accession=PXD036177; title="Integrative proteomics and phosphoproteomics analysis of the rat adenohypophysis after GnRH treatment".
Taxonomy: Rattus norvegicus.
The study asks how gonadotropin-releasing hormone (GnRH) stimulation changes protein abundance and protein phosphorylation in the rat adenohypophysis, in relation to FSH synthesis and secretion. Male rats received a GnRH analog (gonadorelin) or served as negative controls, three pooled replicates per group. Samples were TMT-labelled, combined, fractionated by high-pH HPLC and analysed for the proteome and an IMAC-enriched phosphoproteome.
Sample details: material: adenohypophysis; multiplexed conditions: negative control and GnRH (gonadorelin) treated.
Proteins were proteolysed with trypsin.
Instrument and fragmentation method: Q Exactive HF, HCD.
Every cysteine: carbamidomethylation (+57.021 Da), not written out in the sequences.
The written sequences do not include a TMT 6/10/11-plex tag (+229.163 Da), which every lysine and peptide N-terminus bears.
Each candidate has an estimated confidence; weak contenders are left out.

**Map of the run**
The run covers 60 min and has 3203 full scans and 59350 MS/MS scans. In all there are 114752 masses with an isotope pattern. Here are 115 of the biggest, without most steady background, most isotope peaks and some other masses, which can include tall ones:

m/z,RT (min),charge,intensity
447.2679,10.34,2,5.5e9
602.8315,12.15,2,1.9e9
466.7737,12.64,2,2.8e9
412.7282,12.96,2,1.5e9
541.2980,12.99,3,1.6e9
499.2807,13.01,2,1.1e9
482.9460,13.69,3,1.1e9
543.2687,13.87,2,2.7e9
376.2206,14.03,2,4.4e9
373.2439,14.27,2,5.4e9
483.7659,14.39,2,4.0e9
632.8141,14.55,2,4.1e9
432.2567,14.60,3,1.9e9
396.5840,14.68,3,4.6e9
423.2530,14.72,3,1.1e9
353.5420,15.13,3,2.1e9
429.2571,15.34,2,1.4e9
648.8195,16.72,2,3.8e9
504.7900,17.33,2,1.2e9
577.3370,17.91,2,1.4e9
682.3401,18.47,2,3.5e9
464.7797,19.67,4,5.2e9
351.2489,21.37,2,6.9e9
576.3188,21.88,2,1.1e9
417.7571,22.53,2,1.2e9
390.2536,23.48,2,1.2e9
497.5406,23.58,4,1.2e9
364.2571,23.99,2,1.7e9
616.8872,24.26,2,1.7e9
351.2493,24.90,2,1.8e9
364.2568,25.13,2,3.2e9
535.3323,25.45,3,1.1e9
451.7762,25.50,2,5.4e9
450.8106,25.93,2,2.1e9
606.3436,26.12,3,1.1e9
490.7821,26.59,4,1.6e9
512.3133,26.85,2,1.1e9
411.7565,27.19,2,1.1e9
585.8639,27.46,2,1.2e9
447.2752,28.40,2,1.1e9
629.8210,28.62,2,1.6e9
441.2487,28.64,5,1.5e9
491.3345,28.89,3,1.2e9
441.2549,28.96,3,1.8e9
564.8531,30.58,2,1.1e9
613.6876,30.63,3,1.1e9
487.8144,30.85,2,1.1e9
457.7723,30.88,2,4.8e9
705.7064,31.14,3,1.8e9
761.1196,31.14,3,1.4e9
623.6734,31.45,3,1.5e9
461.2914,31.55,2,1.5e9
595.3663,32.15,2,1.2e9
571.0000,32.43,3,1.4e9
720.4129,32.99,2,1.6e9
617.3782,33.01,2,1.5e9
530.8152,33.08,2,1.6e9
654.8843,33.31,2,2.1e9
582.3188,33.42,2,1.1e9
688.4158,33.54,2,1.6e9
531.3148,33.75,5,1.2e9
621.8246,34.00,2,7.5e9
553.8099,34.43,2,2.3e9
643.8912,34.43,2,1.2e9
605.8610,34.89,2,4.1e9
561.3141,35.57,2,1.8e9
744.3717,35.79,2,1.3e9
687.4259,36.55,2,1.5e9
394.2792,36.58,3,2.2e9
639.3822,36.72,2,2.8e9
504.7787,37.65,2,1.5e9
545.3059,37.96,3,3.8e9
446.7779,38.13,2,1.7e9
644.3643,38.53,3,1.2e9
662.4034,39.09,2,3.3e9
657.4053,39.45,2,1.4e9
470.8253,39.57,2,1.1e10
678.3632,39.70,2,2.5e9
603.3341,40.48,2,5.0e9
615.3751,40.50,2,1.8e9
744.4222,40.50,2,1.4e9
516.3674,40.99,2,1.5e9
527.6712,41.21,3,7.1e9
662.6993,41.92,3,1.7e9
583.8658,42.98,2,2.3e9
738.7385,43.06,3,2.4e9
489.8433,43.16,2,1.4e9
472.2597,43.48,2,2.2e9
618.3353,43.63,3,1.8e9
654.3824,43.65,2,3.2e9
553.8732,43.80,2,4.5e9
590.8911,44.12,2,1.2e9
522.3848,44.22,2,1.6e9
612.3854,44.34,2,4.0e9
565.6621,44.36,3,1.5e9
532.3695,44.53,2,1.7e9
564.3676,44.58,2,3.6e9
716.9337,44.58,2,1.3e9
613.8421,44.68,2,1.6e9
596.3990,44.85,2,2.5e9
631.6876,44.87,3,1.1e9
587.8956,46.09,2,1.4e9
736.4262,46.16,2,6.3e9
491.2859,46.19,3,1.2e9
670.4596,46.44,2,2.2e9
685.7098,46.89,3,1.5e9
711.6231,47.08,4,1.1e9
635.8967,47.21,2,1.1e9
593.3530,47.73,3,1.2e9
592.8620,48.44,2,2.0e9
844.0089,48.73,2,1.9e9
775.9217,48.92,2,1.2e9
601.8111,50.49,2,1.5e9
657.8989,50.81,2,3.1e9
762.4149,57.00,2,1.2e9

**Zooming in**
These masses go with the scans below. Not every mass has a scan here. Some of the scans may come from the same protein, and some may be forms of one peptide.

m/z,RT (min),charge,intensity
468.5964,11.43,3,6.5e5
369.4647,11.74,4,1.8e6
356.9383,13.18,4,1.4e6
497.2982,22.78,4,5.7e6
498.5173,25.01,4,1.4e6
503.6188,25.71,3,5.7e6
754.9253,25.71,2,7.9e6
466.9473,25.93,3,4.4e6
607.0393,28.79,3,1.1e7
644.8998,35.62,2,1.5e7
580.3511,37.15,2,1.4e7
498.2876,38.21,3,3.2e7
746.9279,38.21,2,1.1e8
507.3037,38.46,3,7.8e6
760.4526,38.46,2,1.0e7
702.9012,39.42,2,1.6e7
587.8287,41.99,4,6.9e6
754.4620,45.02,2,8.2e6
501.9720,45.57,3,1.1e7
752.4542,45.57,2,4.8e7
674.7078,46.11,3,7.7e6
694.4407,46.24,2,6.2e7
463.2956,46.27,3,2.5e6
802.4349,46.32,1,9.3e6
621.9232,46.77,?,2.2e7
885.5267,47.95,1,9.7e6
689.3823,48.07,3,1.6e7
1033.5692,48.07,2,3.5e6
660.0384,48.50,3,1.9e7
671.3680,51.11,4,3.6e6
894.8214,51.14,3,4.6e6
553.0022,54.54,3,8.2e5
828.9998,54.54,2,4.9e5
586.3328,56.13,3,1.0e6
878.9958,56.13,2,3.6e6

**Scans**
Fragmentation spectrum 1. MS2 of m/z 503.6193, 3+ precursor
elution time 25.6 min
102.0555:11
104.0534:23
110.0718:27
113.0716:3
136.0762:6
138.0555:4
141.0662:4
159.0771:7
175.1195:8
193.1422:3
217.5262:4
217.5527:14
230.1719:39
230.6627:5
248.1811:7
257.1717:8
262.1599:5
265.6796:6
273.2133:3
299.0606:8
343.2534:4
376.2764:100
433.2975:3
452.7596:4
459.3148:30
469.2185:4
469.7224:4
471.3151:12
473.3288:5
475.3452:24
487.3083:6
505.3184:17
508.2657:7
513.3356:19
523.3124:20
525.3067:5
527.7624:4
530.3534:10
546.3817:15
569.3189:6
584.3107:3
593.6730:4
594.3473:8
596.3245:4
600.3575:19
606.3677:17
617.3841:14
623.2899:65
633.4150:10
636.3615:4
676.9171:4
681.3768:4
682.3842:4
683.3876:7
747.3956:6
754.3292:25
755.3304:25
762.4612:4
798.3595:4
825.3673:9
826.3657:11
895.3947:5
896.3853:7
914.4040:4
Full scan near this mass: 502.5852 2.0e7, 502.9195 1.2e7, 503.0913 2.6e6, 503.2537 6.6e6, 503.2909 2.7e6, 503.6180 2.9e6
Annotation:
- imm E, 102.06
- imm M, 104.05
- whole tag, 230.17
- b(1), 343.25
- y(1), 376.28
- b(2), 471.32
- y(2), 475.35
- y(3), 546.38
- b(3), 600.36
- y(4), 633.42
- b(4), 747.40
- y(5), 762.46
Top candidate: LQEM[Oxidation]ESAVK
Probability correct: 99%
Also possible: none found
Further peaks fit a co-eluting peptide: YDDMASAM[Oxidation]K [z=3] - b(2) 508.27, y(2) 523.31, y(3) 594.35, b(3) 623.29, b(4) 754.33, b(5) 825.37

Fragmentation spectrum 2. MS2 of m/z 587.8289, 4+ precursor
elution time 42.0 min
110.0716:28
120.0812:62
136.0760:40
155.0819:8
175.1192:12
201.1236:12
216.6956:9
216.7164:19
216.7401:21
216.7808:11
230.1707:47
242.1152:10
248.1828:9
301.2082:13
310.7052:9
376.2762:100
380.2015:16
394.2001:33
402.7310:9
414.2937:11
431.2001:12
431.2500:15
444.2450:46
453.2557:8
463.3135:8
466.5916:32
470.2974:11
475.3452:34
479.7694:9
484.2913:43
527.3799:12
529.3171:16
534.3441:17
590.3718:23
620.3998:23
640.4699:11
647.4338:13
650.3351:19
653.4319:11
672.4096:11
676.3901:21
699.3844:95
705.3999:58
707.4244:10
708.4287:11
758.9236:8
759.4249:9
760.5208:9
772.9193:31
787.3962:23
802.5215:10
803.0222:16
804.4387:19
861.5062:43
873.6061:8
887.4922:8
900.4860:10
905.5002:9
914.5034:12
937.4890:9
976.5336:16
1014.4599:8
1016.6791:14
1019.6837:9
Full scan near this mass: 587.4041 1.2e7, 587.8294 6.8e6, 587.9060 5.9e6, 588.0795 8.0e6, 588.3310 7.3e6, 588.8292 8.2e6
Annotation:
- imm H, 110.07
- imm F, 120.08
- whole tag, 230.17
- y(1), 376.28
- b(8) 3+, 466.59
- y(2), 475.35
- b(4) 2+, 484.29
- y(3), 590.37
- b(8) 2+, 699.38
- y(4), 705.40
- b(9) 2+, 772.92
- b(12) 2+, 937.49
Top candidate: HDQKPFADFVDDVK
Probability correct: 99%
Also possible: none found

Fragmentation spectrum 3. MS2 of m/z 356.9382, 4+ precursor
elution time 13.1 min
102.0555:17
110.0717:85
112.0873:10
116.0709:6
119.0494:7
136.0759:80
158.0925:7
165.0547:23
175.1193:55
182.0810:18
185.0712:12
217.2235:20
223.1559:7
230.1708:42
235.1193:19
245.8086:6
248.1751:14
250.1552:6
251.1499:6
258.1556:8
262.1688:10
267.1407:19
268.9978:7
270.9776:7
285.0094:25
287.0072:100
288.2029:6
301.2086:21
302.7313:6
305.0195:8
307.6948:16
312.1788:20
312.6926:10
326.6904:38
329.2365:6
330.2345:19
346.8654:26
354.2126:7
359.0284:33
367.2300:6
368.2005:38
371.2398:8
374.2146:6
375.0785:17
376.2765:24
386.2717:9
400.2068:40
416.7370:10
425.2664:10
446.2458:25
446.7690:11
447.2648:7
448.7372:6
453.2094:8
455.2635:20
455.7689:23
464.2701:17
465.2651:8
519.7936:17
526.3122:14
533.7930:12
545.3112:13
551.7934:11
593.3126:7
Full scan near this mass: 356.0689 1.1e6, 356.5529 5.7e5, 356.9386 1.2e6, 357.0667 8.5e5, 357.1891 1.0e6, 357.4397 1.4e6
Annotation:
- imm E, 102.06
- imm H, 110.07
- imm R-NH3, 112.09
- imm Y, 136.08
- y(1), 182.08
- whole tag, 230.17
- b(2) 2+, 262.17
- b(4) 3+, 267.14
- b(3) 2+, 326.69
- b(1), 386.27
- b(4) 2+, 400.21
- b(5) 2+, 448.74
Top candidate: RHEM[Oxidation]PPHIY
Probability correct: 40%
Also possible: other (60%)

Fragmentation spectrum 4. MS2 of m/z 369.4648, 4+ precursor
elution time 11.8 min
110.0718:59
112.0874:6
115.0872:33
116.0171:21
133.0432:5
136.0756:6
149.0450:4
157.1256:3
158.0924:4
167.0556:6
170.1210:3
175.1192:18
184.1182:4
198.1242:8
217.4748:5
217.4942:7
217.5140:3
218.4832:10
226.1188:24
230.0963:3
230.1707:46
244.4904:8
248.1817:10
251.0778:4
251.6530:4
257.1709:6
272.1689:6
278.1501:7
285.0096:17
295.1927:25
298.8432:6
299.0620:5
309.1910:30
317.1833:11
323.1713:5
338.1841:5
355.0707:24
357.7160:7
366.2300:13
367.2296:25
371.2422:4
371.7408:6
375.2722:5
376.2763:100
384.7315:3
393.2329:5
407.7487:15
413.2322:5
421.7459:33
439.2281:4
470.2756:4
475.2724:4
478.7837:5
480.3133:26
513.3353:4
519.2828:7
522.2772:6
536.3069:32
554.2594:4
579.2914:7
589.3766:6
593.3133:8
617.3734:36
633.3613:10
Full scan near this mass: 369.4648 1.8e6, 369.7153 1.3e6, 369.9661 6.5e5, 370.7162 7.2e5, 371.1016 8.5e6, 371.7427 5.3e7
Annotation:
- imm H, 110.07
- imm C(cam), 133.04
- b(1) 2+, 184.12
- internal PQ-CO, 198.12
- internal PQ, 226.12
- whole tag, 230.17
- b(3) 2+, 309.19
- y(3) 2+, 317.18
- internal PQP, 323.17
- b(4) 2+, 357.72
- b(1), 367.23
- y(1), 376.28
- b(5)-NH3 2+, 413.23
- b(5) 2+, 421.75
- b(6) 2+, 470.28
- b(2), 480.31
- y(2)-NH3, 519.28
- y(2), 536.31
- a(3), 589.38
- b(3), 617.37
- y(3), 633.36
Top candidate: HLHPQPCK
Probability correct: 99%
Also possible: none found

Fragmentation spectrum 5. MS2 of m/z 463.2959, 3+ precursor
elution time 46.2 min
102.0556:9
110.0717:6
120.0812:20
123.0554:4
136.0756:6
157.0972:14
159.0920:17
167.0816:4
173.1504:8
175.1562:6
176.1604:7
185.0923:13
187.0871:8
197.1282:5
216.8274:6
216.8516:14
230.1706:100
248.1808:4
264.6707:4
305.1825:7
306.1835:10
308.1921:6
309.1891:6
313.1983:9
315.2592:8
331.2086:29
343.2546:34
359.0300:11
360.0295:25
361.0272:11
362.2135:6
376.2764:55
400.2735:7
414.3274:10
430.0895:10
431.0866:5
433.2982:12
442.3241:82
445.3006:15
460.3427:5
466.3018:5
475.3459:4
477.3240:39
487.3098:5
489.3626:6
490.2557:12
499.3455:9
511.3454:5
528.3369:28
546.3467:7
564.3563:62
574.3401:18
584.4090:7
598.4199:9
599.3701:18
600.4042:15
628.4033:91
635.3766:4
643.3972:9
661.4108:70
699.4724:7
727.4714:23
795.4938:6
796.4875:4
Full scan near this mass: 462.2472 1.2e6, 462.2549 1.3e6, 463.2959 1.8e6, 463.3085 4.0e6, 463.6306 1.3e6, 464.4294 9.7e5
Annotation:
- internal PS-CO, 157.10
- imm W, 159.09
- internal PS-H2O, 167.08
- internal PS, 185.09
- internal VP, 197.13
- whole tag, 230.17
- a(1), 315.26
- y(4) 2+, 331.21
- b(1), 343.25
- y(1), 376.28
- a(2), 414.33
- b(2), 442.32
- y(2), 477.32
- y(3)-H2O, 546.35
- y(3), 564.36
- a(3), 600.40
- b(3), 628.40
- y(4)-H2O, 643.40
- y(4), 661.41
- a(4), 699.47
- b(4), 727.47
Top candidate: LVWVPSTK
Probability correct: 99%
Also possible: none found

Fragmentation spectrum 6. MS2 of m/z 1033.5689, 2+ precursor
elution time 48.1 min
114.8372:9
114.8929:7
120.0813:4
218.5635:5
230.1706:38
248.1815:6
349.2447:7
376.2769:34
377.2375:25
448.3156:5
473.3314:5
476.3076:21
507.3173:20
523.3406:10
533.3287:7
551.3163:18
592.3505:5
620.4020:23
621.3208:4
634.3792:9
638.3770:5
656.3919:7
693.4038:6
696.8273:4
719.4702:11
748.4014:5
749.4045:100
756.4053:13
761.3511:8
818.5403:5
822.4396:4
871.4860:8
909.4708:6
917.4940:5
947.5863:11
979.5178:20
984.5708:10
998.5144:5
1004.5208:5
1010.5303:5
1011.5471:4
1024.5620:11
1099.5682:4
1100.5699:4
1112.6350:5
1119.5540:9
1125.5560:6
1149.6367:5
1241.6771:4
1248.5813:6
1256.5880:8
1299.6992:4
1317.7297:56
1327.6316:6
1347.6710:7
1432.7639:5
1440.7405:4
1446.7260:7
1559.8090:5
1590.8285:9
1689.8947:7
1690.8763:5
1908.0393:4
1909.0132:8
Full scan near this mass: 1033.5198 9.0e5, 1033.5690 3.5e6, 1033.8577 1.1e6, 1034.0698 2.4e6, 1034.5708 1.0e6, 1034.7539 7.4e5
Annotation:
- imm F, 120.08
- whole tag, 230.17
- a(1), 349.24
- y(1), 376.28
- b(1), 377.24
- a(2), 448.32
- b(2), 476.31
- y(2), 507.32
- b(3), 533.33
- y(3), 620.40
- b(4), 634.38
- y(4), 719.47
- b(5), 749.40
- y(5), 818.54
- b(7), 917.49
- y(6), 947.59
- b(8), 1004.52
- precursor-H2O 2+, 1024.56
- b(9), 1119.55
- y(8), 1149.64
- y(10), 1317.73
- b(11), 1347.67
- y(11), 1432.76
- b(12), 1446.73
- b(13), 1559.81
- y(13), 1590.83
- y(14), 1689.89
- b(14), 1690.88
Top candidate: FVGTDPASDEVVLMK
Probability correct: 99%
Also possible: none found

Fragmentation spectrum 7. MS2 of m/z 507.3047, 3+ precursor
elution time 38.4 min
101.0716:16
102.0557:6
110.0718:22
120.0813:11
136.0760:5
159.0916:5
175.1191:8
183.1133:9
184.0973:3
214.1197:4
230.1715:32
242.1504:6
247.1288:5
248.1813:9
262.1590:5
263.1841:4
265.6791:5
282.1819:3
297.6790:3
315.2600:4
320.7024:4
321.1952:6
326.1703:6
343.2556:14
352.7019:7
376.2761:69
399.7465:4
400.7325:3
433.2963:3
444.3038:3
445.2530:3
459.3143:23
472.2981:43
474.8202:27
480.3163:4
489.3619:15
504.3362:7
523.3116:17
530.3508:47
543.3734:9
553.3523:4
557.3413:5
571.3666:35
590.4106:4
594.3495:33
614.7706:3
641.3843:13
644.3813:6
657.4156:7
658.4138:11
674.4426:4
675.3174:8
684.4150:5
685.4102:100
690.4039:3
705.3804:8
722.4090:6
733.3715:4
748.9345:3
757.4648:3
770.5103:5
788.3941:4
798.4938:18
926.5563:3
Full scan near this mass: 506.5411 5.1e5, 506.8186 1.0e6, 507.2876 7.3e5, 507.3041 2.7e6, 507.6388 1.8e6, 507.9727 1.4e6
Annotation:
- imm Q, 101.07
- imm E, 102.06
- internal VN, 214.12
- whole tag, 230.17
- internal LQ, 242.15
- y(2) 2+, 262.16
- y(3)-CH4SO 2+, 265.68
- y(3) 2+, 297.68
- a(1), 315.26
- b(1), 343.26
- y(1), 376.28
- a(2), 444.30
- y(2)-CH4SO, 459.31
- b(2), 472.30
- y(2), 523.31
- y(3)-CH4SO, 530.35
- a(3), 543.37
- b(3)-H2O, 553.35
- b(3), 571.37
- y(3), 594.35
- a(4), 657.42
- y(4)-CH4SO, 658.41
- b(4), 685.41
- y(4)-NH3, 705.38
- y(4), 722.41
- b(5), 798.49
- b(6), 926.56
Top candidate: LEVNLQAM[Oxidation]K
Probability correct: 99%
Also possible: none found

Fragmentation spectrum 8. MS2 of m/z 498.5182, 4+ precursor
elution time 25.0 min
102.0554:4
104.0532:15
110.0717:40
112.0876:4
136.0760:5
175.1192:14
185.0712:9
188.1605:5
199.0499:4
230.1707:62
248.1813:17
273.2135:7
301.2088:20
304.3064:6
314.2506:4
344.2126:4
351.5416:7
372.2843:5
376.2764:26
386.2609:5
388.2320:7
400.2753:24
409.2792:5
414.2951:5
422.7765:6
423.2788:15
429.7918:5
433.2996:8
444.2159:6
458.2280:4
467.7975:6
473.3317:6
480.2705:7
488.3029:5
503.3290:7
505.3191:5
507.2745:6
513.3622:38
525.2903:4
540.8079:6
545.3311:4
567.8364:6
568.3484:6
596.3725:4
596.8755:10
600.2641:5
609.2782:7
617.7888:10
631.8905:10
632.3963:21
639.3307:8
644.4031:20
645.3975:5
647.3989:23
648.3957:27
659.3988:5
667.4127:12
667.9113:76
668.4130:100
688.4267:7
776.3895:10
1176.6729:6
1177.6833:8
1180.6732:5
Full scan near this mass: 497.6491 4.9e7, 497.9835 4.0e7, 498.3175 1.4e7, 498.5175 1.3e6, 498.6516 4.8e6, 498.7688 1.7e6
Annotation:
- imm M, 104.05
- imm H, 110.07
- imm R-NH3, 112.09
- y(1), 175.12
- whole tag, 230.17
- a(1), 273.21
- b(1), 301.21
- a(2), 372.28
- y(3), 388.23
- b(2), 400.28
- y(7)-NH3 2+, 444.22
- b(3), 513.36
- y(4), 525.29
- y(10)-NH3 2+, 609.28
- y(10) 2+, 617.79
- y(5), 639.33
- b(4), 644.40
- y(6), 776.39
Top candidate: AVIMLNTDQHNHNVR
Probability correct: 99%
Also possible: none found

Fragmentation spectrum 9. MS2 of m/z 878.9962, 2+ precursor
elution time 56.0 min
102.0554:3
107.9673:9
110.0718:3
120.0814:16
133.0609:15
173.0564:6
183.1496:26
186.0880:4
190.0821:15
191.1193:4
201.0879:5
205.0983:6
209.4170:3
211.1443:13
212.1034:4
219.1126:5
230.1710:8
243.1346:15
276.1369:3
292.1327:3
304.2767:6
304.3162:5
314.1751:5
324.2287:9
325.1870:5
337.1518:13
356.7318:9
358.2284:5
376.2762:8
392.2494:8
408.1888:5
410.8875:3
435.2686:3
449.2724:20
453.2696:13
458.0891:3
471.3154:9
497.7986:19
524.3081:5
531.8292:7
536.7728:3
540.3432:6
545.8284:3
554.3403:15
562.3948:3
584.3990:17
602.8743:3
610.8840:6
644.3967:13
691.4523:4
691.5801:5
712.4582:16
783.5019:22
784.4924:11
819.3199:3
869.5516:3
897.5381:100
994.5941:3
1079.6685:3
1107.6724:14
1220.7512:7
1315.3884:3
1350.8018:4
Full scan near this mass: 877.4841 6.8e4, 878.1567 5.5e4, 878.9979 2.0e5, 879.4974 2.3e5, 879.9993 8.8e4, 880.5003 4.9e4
Annotation:
- imm E, 102.06
- imm F, 120.08
- y(1), 133.06
- y(2)-NH3, 173.06
- internal PI-CO, 183.15
- internal AN, 186.09
- y(2), 190.08
- internal AF-CO, 191.12
- internal EA, 201.09
- internal FG, 205.10
- internal PI, 211.14
- internal NP, 212.10
- internal AF, 219.11
- whole tag, 230.17
- internal LE, 243.13
- internal AFG, 276.14
- internal PIL, 324.23
- internal NPI, 325.19
- y(3), 337.15
- b(1), 358.23
- y(4), 408.19
- internal PILE, 453.27
- b(2), 471.32
- internal PILEA, 524.31
- b(3), 584.40
- b(4), 712.46
- b(5), 783.50
- b(6), 897.54
- b(7), 994.59
- b(8), 1107.67
- b(9), 1220.75
Top candidate: QLLQANPILEAFGN
Probability correct: 98%
Also possible: none found

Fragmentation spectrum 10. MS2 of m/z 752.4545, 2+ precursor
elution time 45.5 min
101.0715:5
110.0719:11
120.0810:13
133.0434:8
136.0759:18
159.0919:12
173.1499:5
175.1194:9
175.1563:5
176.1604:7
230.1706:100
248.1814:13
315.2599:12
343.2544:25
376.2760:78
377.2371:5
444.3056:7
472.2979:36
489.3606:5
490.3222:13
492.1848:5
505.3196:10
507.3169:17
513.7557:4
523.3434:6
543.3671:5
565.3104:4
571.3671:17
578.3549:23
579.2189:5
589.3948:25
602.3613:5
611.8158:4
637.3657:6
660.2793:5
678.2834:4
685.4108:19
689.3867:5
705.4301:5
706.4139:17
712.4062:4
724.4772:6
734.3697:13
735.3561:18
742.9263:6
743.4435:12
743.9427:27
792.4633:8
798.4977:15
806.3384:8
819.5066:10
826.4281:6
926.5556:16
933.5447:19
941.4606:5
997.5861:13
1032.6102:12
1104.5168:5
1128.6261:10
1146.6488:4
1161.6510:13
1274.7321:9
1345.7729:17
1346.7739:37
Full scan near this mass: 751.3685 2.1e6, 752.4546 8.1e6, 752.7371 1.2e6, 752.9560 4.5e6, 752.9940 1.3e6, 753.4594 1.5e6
Against scan 7, this peptide measures about 16.00 Da lighter. The peaks in common include scan 7's b(1), b(2), b(3), b(4), b(5), b(6) and y(1). Moved by the same mass: that scan's y(2) to 507.32, y(3) to 578.35, y(4) to 706.41.
Annotation:
- imm Q, 101.07
- whole tag, 230.17
- a(1), 315.26
- b(1), 343.25
- y(1), 376.28
- a(2), 444.31
- b(2), 472.30
- y(2), 507.32
- a(3), 543.37
- b(3), 571.37
- y(3), 578.35
- b(4), 685.41
- y(4)-NH3, 689.39
- y(4), 706.41
- precursor-H2O 2+, 743.44
- precursor-NH3 2+, 743.94
- b(5), 798.50
- y(5), 819.51
- b(6), 926.56
- y(6), 933.54
- b(7), 997.59
- y(7), 1032.61
- b(8), 1128.63
- y(8), 1161.65
Top candidate: LEVNLQAMK
Probability correct: 99%
Also possible: none found

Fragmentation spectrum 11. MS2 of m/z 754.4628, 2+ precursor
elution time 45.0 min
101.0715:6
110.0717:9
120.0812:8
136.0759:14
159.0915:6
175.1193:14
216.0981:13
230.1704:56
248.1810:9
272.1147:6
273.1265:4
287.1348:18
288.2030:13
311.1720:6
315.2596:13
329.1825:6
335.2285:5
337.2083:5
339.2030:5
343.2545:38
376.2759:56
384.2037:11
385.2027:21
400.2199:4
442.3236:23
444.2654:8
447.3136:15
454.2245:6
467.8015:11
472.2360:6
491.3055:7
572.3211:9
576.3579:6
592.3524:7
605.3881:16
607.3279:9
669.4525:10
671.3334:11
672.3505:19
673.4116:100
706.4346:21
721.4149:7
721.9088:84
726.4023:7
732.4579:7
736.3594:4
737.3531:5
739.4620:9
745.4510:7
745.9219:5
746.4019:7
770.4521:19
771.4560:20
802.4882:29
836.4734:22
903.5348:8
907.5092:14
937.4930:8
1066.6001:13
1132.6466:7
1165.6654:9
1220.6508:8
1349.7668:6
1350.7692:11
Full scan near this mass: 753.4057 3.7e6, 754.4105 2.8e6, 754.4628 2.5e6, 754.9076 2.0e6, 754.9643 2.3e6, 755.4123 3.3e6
Annotation:
- imm Y, 136.08
- whole tag, 230.17
- a(1), 315.26
- b(1), 343.25
- y(1), 376.28
- b(2), 442.32
- y(2), 491.31
- y(3), 592.35
- b(3), 605.39
- b(4), 706.43
- precursor-H2O 2+, 745.45
- y(5), 802.49
- y(6), 903.53
- y(7), 1066.60
- b(8), 1132.65
- y(8), 1165.67
Top candidate: LVYTPLTDK
Probability correct: 99%
Also possible: none found

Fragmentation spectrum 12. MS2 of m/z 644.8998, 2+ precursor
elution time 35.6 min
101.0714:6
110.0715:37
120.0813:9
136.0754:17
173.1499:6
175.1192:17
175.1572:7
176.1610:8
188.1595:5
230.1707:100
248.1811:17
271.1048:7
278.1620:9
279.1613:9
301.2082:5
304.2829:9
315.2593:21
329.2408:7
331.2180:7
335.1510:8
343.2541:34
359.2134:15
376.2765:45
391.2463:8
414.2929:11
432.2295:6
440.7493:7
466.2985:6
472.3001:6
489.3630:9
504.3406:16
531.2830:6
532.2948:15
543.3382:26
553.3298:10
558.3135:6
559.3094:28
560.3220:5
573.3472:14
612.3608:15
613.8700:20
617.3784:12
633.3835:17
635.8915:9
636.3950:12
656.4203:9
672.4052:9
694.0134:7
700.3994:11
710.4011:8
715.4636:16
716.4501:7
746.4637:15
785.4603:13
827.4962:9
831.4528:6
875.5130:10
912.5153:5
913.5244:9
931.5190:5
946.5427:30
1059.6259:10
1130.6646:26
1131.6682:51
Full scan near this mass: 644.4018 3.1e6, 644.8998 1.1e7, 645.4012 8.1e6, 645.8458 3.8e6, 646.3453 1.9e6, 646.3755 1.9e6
Annotation:
- imm Q, 101.07
- whole tag, 230.17
- a(1), 315.26
- b(1), 343.25
- y(1), 376.28
- b(2), 414.29
- y(2), 504.34
- b(3), 543.34
- y(3), 633.38
- precursor-H2O 2+, 635.89
- precursor-NH3 2+, 636.40
- b(4), 656.42
- y(4), 746.46
- b(5), 785.46
- y(5), 875.51
- b(6), 913.52
- y(6), 946.54
Top candidate: LAELEQK
Probability correct: 50%
Also possible: IAEIEQK (50%)
The I/L forms fit the peaks equally well.

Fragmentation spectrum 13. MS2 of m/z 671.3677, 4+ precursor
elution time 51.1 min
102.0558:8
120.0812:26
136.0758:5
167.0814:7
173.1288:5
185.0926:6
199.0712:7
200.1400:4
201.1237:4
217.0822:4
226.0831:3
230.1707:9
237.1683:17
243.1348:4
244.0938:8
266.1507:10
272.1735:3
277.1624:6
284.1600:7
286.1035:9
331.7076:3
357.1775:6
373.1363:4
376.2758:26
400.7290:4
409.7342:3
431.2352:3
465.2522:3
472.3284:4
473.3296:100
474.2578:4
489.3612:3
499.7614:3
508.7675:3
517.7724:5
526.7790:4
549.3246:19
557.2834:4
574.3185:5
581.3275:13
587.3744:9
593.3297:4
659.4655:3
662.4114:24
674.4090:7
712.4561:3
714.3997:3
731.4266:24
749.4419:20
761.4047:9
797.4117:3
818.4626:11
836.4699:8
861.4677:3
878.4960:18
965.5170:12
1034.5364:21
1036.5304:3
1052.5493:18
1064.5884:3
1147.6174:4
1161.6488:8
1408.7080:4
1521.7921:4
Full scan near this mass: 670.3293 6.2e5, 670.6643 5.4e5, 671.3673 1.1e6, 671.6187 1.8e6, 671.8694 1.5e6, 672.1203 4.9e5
Annotation:
- imm E, 102.06
- imm F, 120.08
- internal PS-H2O, 167.08
- internal LS-CO, 173.13
- internal PS, 185.09
- internal SE-H2O, 199.07
- internal LS, 201.12
- internal SE, 217.08
- internal EN-H2O, 226.08
- whole tag, 230.17
- y(2) 2+, 237.17
- internal IE, 243.13
- internal EN, 244.09
- internal PSV-H2O, 266.15
- internal PSV, 284.16
- internal IEN, 357.18
- y(1), 376.28
- y(6)-NH3 2+, 431.24
- y(2), 473.33
- b(3), 549.32
- y(9) 2+, 581.33
- y(3), 587.37
- b(4), 662.41
- y(4), 674.41
- y(5)-NH3, 714.40
- y(5), 731.43
- b(5), 749.44
- b(6)-H2O, 818.46
- b(6), 836.47
- y(6)-NH3, 861.47
- y(6), 878.50
- b(7), 965.52
- b(8)-H2O, 1034.54
- b(8), 1052.55
- y(8), 1064.59
- b(9)-H2O, 1147.62
- y(9), 1161.65
- b(11), 1408.71
- b(12), 1521.79
Top candidate: FTALSSESIENLPSVFGSNPK
Probability correct: 99%
Also possible: none found

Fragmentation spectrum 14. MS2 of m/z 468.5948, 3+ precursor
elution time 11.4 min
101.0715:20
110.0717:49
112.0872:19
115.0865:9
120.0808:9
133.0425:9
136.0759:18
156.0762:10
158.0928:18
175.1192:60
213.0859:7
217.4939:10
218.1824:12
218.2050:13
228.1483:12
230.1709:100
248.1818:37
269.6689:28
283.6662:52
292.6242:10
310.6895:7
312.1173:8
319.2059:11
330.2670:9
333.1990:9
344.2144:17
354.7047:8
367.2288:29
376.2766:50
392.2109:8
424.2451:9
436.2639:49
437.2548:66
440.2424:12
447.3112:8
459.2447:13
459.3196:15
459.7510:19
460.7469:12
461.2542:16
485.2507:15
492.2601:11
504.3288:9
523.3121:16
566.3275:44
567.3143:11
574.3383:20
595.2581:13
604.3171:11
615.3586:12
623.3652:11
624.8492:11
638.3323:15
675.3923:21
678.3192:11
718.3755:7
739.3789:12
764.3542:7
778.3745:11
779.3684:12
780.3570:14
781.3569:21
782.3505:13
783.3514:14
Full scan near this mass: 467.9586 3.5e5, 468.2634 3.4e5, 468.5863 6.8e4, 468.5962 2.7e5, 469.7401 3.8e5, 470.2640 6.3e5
Annotation:
- imm Q, 101.07
- imm H, 110.07
- whole tag, 230.17
- b(3) 2+, 283.67
- b(4) 2+, 333.20
- b(1), 367.23
- y(1), 376.28
- y(2), 523.31
- b(3), 566.33
- y(3)-CH4SO, 574.34
- y(3), 638.33
- y(4)-CH4SO, 675.39
- y(4), 739.38
Top candidate: HAQVTDM[Oxidation]K
Probability correct: 99%
Also possible: none found

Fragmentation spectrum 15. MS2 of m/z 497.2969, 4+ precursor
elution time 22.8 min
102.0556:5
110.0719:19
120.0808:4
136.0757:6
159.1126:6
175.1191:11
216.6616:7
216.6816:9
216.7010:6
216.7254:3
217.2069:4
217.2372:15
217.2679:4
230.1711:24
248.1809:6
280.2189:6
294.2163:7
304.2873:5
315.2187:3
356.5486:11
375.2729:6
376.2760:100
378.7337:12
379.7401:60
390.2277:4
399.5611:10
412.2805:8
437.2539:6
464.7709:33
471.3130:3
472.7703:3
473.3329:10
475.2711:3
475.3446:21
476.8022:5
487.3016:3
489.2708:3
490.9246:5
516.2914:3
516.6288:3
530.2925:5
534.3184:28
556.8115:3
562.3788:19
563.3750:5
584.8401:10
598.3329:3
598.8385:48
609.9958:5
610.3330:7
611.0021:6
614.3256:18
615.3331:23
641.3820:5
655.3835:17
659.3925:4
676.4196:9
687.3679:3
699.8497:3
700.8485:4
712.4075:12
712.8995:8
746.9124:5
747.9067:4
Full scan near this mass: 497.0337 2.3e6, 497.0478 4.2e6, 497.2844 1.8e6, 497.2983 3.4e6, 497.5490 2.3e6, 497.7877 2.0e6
Annotation:
- imm E, 102.06
- imm H, 110.07
- whole tag, 230.17
- b(1) 2+, 294.22
- b(5) 3+, 356.55
- y(1), 376.28
- b(6) 3+, 399.56
- b(3) 2+, 412.28
- b(7) 3+, 437.25
- b(8) 3+, 475.27
- y(2), 475.34
- b(4) 2+, 476.80
- b(5) 2+, 534.32
- y(3), 562.38
- b(6) 2+, 598.84
- b(7) 2+, 655.38
- y(4)-NH3, 659.39
- y(4), 676.42
- b(8) 2+, 712.41
- b(9)-H2O 2+, 746.91
Top candidate: KVHEDELNSVK as its M+1 isotope
Probability correct: 99%
Also possible: none found

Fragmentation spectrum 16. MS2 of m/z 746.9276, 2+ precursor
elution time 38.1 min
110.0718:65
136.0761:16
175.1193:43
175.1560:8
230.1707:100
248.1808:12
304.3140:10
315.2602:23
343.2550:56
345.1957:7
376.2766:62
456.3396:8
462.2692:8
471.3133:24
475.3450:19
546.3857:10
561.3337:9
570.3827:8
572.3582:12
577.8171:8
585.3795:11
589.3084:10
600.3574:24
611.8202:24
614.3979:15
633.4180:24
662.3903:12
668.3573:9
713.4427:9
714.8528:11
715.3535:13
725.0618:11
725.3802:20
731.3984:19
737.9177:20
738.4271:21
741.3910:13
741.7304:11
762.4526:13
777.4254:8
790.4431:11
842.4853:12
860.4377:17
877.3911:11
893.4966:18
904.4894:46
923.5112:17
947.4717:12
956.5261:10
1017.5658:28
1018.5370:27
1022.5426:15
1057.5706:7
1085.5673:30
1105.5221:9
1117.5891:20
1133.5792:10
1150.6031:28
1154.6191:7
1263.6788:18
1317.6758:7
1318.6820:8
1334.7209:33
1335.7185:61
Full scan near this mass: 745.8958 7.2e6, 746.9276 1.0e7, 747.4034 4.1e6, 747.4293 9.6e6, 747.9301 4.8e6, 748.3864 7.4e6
Relative to scan 1, the neutral mass is about 16.00 Da lighter. Recurring here: that scan's b(1), b(2), b(3), y(1), y(2), y(3), y(4) and y(5). Moved by the same mass: scan 1's b(4) to 731.40.
Annotation:
- whole tag, 230.17
- a(1), 315.26
- b(1), 343.26
- y(1), 376.28
- b(2), 471.31
- y(2), 475.35
- y(3), 546.39
- a(3), 572.36
- b(3), 600.36
- y(4), 633.42
- b(4), 731.40
- precursor-H2O 2+, 737.92
- y(5), 762.45
- b(5), 860.44
- y(6), 893.50
- b(6), 947.47
- y(7), 1022.54
- b(8), 1117.59
- y(8)-NH3, 1133.58
- y(8), 1150.60
Top candidate: LQEMESAVK
Probability correct: 99%
Also possible: none found

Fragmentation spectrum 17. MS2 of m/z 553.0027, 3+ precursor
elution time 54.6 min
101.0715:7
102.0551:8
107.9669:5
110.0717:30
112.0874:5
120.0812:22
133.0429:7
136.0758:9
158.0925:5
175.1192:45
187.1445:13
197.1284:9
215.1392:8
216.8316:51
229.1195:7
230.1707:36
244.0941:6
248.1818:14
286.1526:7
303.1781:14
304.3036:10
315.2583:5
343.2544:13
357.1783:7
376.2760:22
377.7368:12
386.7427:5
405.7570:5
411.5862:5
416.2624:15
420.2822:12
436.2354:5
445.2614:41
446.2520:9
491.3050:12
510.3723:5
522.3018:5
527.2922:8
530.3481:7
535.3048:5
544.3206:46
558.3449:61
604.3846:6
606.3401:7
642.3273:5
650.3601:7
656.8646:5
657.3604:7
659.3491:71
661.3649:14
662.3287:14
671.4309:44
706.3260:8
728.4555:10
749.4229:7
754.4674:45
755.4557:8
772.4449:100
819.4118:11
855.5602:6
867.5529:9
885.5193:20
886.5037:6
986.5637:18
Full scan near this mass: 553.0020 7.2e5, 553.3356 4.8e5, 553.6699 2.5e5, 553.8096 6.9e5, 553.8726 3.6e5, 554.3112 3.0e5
Annotation:
- imm Q, 101.07
- imm R-NH3, 112.09
- y(1)-NH3, 158.09
- y(1), 175.12
- internal TL-CO, 187.14
- internal TL-H2O, 197.13
- internal TL, 215.14
- internal LD, 229.12
- whole tag, 230.17
- internal DQ, 244.09
- y(2)-NH3, 286.15
- y(2), 303.18
- internal LDQ, 357.18
- y(3), 416.26
- b(2), 445.26
- y(4)-NH3, 527.29
- a(3), 530.35
- y(4), 544.32
- b(3), 558.34
- y(5)-NH3, 642.33
- y(5), 659.35
- b(4), 671.43
- b(5)-H2O, 754.47
- b(5)-NH3, 755.46
- b(6)-H2O, 867.55
- y(7), 885.52
- y(8), 986.56
Top candidate: NTLLTILDQLQR
Probability correct: 99%
Also possible: none found

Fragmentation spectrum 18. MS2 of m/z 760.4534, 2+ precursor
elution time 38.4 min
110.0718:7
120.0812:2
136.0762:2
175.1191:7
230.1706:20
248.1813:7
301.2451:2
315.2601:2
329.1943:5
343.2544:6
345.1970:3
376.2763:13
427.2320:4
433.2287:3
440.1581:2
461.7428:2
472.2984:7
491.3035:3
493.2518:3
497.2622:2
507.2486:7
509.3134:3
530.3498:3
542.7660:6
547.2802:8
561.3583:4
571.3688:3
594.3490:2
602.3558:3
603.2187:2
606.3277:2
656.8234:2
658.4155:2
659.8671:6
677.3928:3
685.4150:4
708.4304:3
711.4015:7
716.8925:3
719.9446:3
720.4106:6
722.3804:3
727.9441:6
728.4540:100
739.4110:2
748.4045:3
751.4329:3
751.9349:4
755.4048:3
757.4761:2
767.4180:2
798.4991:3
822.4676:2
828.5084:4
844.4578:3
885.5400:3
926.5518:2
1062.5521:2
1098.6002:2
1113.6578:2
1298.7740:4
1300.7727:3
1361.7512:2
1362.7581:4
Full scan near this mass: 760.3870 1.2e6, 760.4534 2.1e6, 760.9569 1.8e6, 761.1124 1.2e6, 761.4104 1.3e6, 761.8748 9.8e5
The same neutral mass as scan 7, in a different charge state and at about the same time. The peaks in common include that scan's b(1), b(2), b(3), b(4), b(5), b(6), y(1) and y(3).
Annotation:
- whole tag, 230.17
- a(1), 315.26
- b(1), 343.25
- y(1), 376.28
- b(2), 472.30
- y(3)-CH4SO, 530.35
- b(3), 571.37
- y(3), 594.35
- b(4), 685.42
- precursor-CH4SO 2+, 728.45
- precursor-NH3 2+, 751.93
- b(5), 798.50
- y(6)-CH4SO, 885.54
- b(6), 926.55
Top candidate: LEVNLQAM[Oxidation]K
Probability correct: 90%
Also possible: none found

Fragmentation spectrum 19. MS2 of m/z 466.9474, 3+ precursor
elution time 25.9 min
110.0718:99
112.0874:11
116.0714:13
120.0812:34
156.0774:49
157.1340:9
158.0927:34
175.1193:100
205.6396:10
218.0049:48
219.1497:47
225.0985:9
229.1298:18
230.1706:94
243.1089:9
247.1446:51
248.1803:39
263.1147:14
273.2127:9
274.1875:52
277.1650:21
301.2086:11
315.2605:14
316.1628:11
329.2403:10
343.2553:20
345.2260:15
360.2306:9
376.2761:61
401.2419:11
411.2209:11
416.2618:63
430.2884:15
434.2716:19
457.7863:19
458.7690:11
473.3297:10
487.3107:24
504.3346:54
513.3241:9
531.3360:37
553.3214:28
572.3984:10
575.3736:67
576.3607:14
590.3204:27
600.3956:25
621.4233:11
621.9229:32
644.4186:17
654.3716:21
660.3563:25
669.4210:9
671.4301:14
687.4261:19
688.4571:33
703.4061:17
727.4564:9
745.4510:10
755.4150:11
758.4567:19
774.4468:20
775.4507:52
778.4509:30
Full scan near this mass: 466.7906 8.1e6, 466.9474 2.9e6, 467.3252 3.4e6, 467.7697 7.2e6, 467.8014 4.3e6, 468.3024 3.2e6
Annotation:
- imm H, 110.07
- imm R-NH3, 112.09
- y(1)-NH3, 158.09
- y(1), 175.12
- whole tag, 230.17
- y(5) 2+, 277.17
- b(1), 329.24
- y(3), 345.23
- y(4), 416.26
- b(2), 430.29
- b(3)-H2O, 513.32
- b(3), 531.34
- y(5), 553.32
- b(4), 644.42
- y(6), 654.37
- b(5)-H2O, 727.46
- y(7), 755.42
Top candidate: VTTLTTHAGIR
Probability correct: 99%
Also possible: none found

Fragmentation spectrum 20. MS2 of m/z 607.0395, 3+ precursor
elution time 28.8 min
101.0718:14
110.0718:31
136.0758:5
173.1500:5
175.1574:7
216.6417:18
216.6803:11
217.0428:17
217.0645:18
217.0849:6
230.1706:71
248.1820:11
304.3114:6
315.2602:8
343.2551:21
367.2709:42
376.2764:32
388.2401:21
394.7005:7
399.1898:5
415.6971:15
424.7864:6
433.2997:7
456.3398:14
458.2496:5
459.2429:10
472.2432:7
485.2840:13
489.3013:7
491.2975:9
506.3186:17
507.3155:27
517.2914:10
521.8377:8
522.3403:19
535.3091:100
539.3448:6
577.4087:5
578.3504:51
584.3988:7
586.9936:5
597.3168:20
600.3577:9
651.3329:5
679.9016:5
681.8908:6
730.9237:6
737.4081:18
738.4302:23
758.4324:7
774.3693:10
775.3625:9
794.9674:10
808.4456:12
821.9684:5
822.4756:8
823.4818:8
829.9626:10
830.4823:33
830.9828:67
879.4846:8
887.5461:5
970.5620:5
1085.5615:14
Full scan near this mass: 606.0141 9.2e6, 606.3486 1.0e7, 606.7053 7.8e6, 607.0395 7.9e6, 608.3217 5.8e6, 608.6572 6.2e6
Annotation:
- imm Q, 101.07
- whole tag, 230.17
- a(1), 315.26
- b(1), 343.26
- y(2) 2+, 367.27
- y(1), 376.28
- y(3) 2+, 424.79
- b(2), 456.34
- y(4) 2+, 489.30
- b(3), 584.40
- y(7) 2+, 681.89
- y(8) 2+, 738.43
- b(5)-H2O, 823.48
- b(7), 1085.56
Top candidate: LLQQEEDKK as its M+1 isotope
Probability correct: 99%
Also possible: none found

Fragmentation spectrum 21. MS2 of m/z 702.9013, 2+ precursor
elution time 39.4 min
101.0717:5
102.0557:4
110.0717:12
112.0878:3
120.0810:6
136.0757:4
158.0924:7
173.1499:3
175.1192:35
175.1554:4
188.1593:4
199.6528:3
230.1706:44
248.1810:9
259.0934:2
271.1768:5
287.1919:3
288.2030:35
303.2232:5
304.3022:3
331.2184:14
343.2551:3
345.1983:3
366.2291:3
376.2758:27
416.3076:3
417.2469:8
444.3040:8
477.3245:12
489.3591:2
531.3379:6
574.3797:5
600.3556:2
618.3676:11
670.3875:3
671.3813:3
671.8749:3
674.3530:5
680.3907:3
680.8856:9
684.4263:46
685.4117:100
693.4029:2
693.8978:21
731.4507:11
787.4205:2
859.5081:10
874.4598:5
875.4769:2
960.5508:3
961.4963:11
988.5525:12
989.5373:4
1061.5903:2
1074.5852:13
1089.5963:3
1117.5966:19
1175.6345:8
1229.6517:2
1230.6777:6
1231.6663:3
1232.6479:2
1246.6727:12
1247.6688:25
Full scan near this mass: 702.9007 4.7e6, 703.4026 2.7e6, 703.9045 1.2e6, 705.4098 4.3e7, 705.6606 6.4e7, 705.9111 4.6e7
Annotation:
- imm Q, 101.07
- imm E, 102.06
- imm R-NH3, 112.09
- y(1)-NH3, 158.09
- y(1), 175.12
- whole tag, 230.17
- y(2)-NH3, 271.18
- y(2), 288.20
- a(1), 303.22
- b(1), 331.22
- a(2), 416.31
- y(3), 417.25
- b(2), 444.30
- b(3), 531.34
- b(4)-H2O, 600.36
- b(4), 618.37
- y(5), 674.35
- precursor-H2O 2+, 693.90
- b(5), 731.45
- b(6), 859.51
- y(7), 874.46
- y(8), 961.50
- b(7), 988.55
- y(9), 1074.59
- a(8), 1089.60
- b(8), 1117.60
- b(9), 1230.68
Top candidate: TLSSLQEELR
Probability correct: 99%
Also possible: none found

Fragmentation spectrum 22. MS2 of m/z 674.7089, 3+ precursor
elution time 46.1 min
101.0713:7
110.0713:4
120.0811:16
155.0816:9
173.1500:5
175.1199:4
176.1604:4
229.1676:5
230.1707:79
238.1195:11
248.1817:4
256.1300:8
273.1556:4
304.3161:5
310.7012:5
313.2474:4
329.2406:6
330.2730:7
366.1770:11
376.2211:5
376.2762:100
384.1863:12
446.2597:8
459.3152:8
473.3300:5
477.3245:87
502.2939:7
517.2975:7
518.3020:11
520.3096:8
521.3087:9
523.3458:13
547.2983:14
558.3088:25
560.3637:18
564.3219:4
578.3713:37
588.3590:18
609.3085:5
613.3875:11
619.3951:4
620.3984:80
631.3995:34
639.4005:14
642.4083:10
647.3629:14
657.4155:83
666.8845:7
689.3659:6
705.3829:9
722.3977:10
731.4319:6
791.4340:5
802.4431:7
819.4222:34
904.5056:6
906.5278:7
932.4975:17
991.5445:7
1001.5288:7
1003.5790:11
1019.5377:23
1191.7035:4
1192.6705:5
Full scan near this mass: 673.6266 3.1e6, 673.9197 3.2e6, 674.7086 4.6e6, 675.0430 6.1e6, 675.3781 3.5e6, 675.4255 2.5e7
Annotation:
- imm Q, 101.07
- imm F, 120.08
- whole tag, 230.17
- internal PGT-H2O, 238.12
- internal PGT, 256.13
- y(3) 2+, 310.70
- b(1), 329.24
- y(1), 376.28
- internal PGTQ, 384.19
- y(7) 2+, 502.29
- y(2), 523.35
- b(3), 558.31
- y(3), 620.40
- b(4), 705.38
- y(4)-NH3, 731.43
- b(5), 819.42
- a(6), 904.51
- y(6), 906.53
- b(6), 932.50
- a(7), 991.54
- b(7)-H2O, 1001.53
- y(7), 1003.58
- b(7), 1019.54
Top candidate: VNDFNLSPGTQPFK
Probability correct: 99%
Also possible: none found

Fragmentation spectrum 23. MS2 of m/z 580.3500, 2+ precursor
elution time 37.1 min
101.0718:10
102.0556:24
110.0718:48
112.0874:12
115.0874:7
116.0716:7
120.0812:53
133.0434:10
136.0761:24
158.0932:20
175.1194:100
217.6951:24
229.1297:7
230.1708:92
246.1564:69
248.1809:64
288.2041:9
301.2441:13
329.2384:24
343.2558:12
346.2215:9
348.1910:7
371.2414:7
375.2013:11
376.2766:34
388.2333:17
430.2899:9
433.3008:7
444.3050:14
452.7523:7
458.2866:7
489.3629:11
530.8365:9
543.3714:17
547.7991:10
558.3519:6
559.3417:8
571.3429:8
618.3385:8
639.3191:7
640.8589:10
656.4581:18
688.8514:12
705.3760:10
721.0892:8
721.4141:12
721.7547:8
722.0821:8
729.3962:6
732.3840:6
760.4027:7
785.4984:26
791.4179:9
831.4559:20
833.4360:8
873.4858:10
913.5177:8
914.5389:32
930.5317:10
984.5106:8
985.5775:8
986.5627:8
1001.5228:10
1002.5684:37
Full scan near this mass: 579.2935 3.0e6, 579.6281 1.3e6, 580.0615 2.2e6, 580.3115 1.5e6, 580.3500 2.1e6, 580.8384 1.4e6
Annotation:
- imm E, 102.06
- imm R-NH3, 112.09
- y(1)-NH3, 158.09
- y(1), 175.12
- y(2)-NH3, 229.13
- whole tag, 230.17
- y(2), 246.16
- a(1), 301.24
- b(1), 329.24
- y(3), 375.20
- b(2), 430.29
- b(3), 543.37
- precursor-H2O 2+, 571.34
- b(4), 656.46
- b(5), 785.50
- y(7), 831.46
- b(6), 914.54
- b(7), 985.58
Top candidate: VTLLEEAR
Probability correct: 99%
Also possible: none found

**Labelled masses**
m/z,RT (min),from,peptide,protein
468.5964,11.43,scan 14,HAQVTDM[Oxidation]K,Myh9
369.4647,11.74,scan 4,HLHPQPCK,Ccpg1
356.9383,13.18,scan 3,RHEM[Oxidation]PPHIY (only a guess),"Myh9 (or a close relative), if the peptide is right"
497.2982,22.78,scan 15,KVHEDELNSVK as its M+1 isotope,Ccpg1
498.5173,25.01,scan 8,AVIMLNTDQHNHNVR,Gbf1
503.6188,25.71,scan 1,LQEM[Oxidation]ESAVK,Myh9
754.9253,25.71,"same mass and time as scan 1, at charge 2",LQEM[Oxidation]ESAVK,Myh9
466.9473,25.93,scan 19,VTTLTTHAGIR,Dync2h1
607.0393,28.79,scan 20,LLQQEEDKK as its M+1 isotope,Dync2h1
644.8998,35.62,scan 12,LAELEQK (I or L uncertain),Ccpg1
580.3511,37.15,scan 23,VTLLEEAR,Ccpg1
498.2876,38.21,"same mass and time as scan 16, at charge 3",LQEMESAVK,Myh9
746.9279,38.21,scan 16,LQEMESAVK,Myh9
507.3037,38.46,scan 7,LEVNLQAM[Oxidation]K,Myh9
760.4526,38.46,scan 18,LEVNLQAM[Oxidation]K,Myh9
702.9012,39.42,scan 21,TLSSLQEELR,Ccpg1
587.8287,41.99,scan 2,HDQKPFADFVDDVK,Ccpg1
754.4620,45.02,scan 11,LVYTPLTDK,Dync2h1
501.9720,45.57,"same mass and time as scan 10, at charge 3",LEVNLQAMK,Myh9
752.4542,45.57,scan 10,LEVNLQAMK,Myh9
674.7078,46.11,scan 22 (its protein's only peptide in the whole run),VNDFNLSPGTQPFK,Eif2a (rests on one peptide)
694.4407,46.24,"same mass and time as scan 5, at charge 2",LVWVPSTK,Myh9
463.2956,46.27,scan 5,LVWVPSTK,Myh9
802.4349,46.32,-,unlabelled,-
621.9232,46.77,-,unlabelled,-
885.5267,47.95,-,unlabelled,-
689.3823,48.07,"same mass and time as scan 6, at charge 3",FVGTDPASDEVVLMK,Gbf1
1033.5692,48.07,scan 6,FVGTDPASDEVVLMK,Gbf1
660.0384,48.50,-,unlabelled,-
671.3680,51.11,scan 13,FTALSSESIENLPSVFGSNPK,Gbf1
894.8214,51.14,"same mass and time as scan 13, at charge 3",FTALSSESIENLPSVFGSNPK,Gbf1
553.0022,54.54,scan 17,NTLLTILDQLQR,Dync2h1
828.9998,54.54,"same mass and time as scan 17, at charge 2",NTLLTILDQLQR,Dync2h1
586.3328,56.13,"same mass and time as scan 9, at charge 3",QLLQANPILEAFGN,Myh9 (or a close relative)
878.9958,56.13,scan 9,QLLQANPILEAFGN,Myh9 (or a close relative)

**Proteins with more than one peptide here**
- Scans 1, 5, 7, 9, 10, 14, 16 and 18: 5 peptides of Myosin-9 (Myh9, Q62812). These scans cover residues 31-38, 210-223, 1364-1371, 1559-1567 and 1795-1803 of its 1961 residues. 1 of the peptides could also come from a close relative. Scan 3 may belong here too.
- Scans 2, 4, 12, 15, 21 and 23: 6 peptides of Cell cycle progression 1 (Ccpg1, A0A8I5ZKK0). These scans cover residues 287-297, 360-369, 413-420, 471-477, 731-744 and 805-812 of its 844 residues.
- Scans 6, 8 and 13: 3 peptides of Golgi brefeldin A resistant guanine nucleotide exchange factor 1 (Gbf1, F1M8X9). These scans cover residues 121-135, 830-844 and 985-1005 of its 1862 residues.
- Scans 11, 17, 19 and 20: 4 peptides of Cytoplasmic dynein 2 heavy chain 1 (Dync2h1, Q9JJ79). These scans cover residues 1388-1410, 1662-1670 and 3421-3429 of its 4306 residues.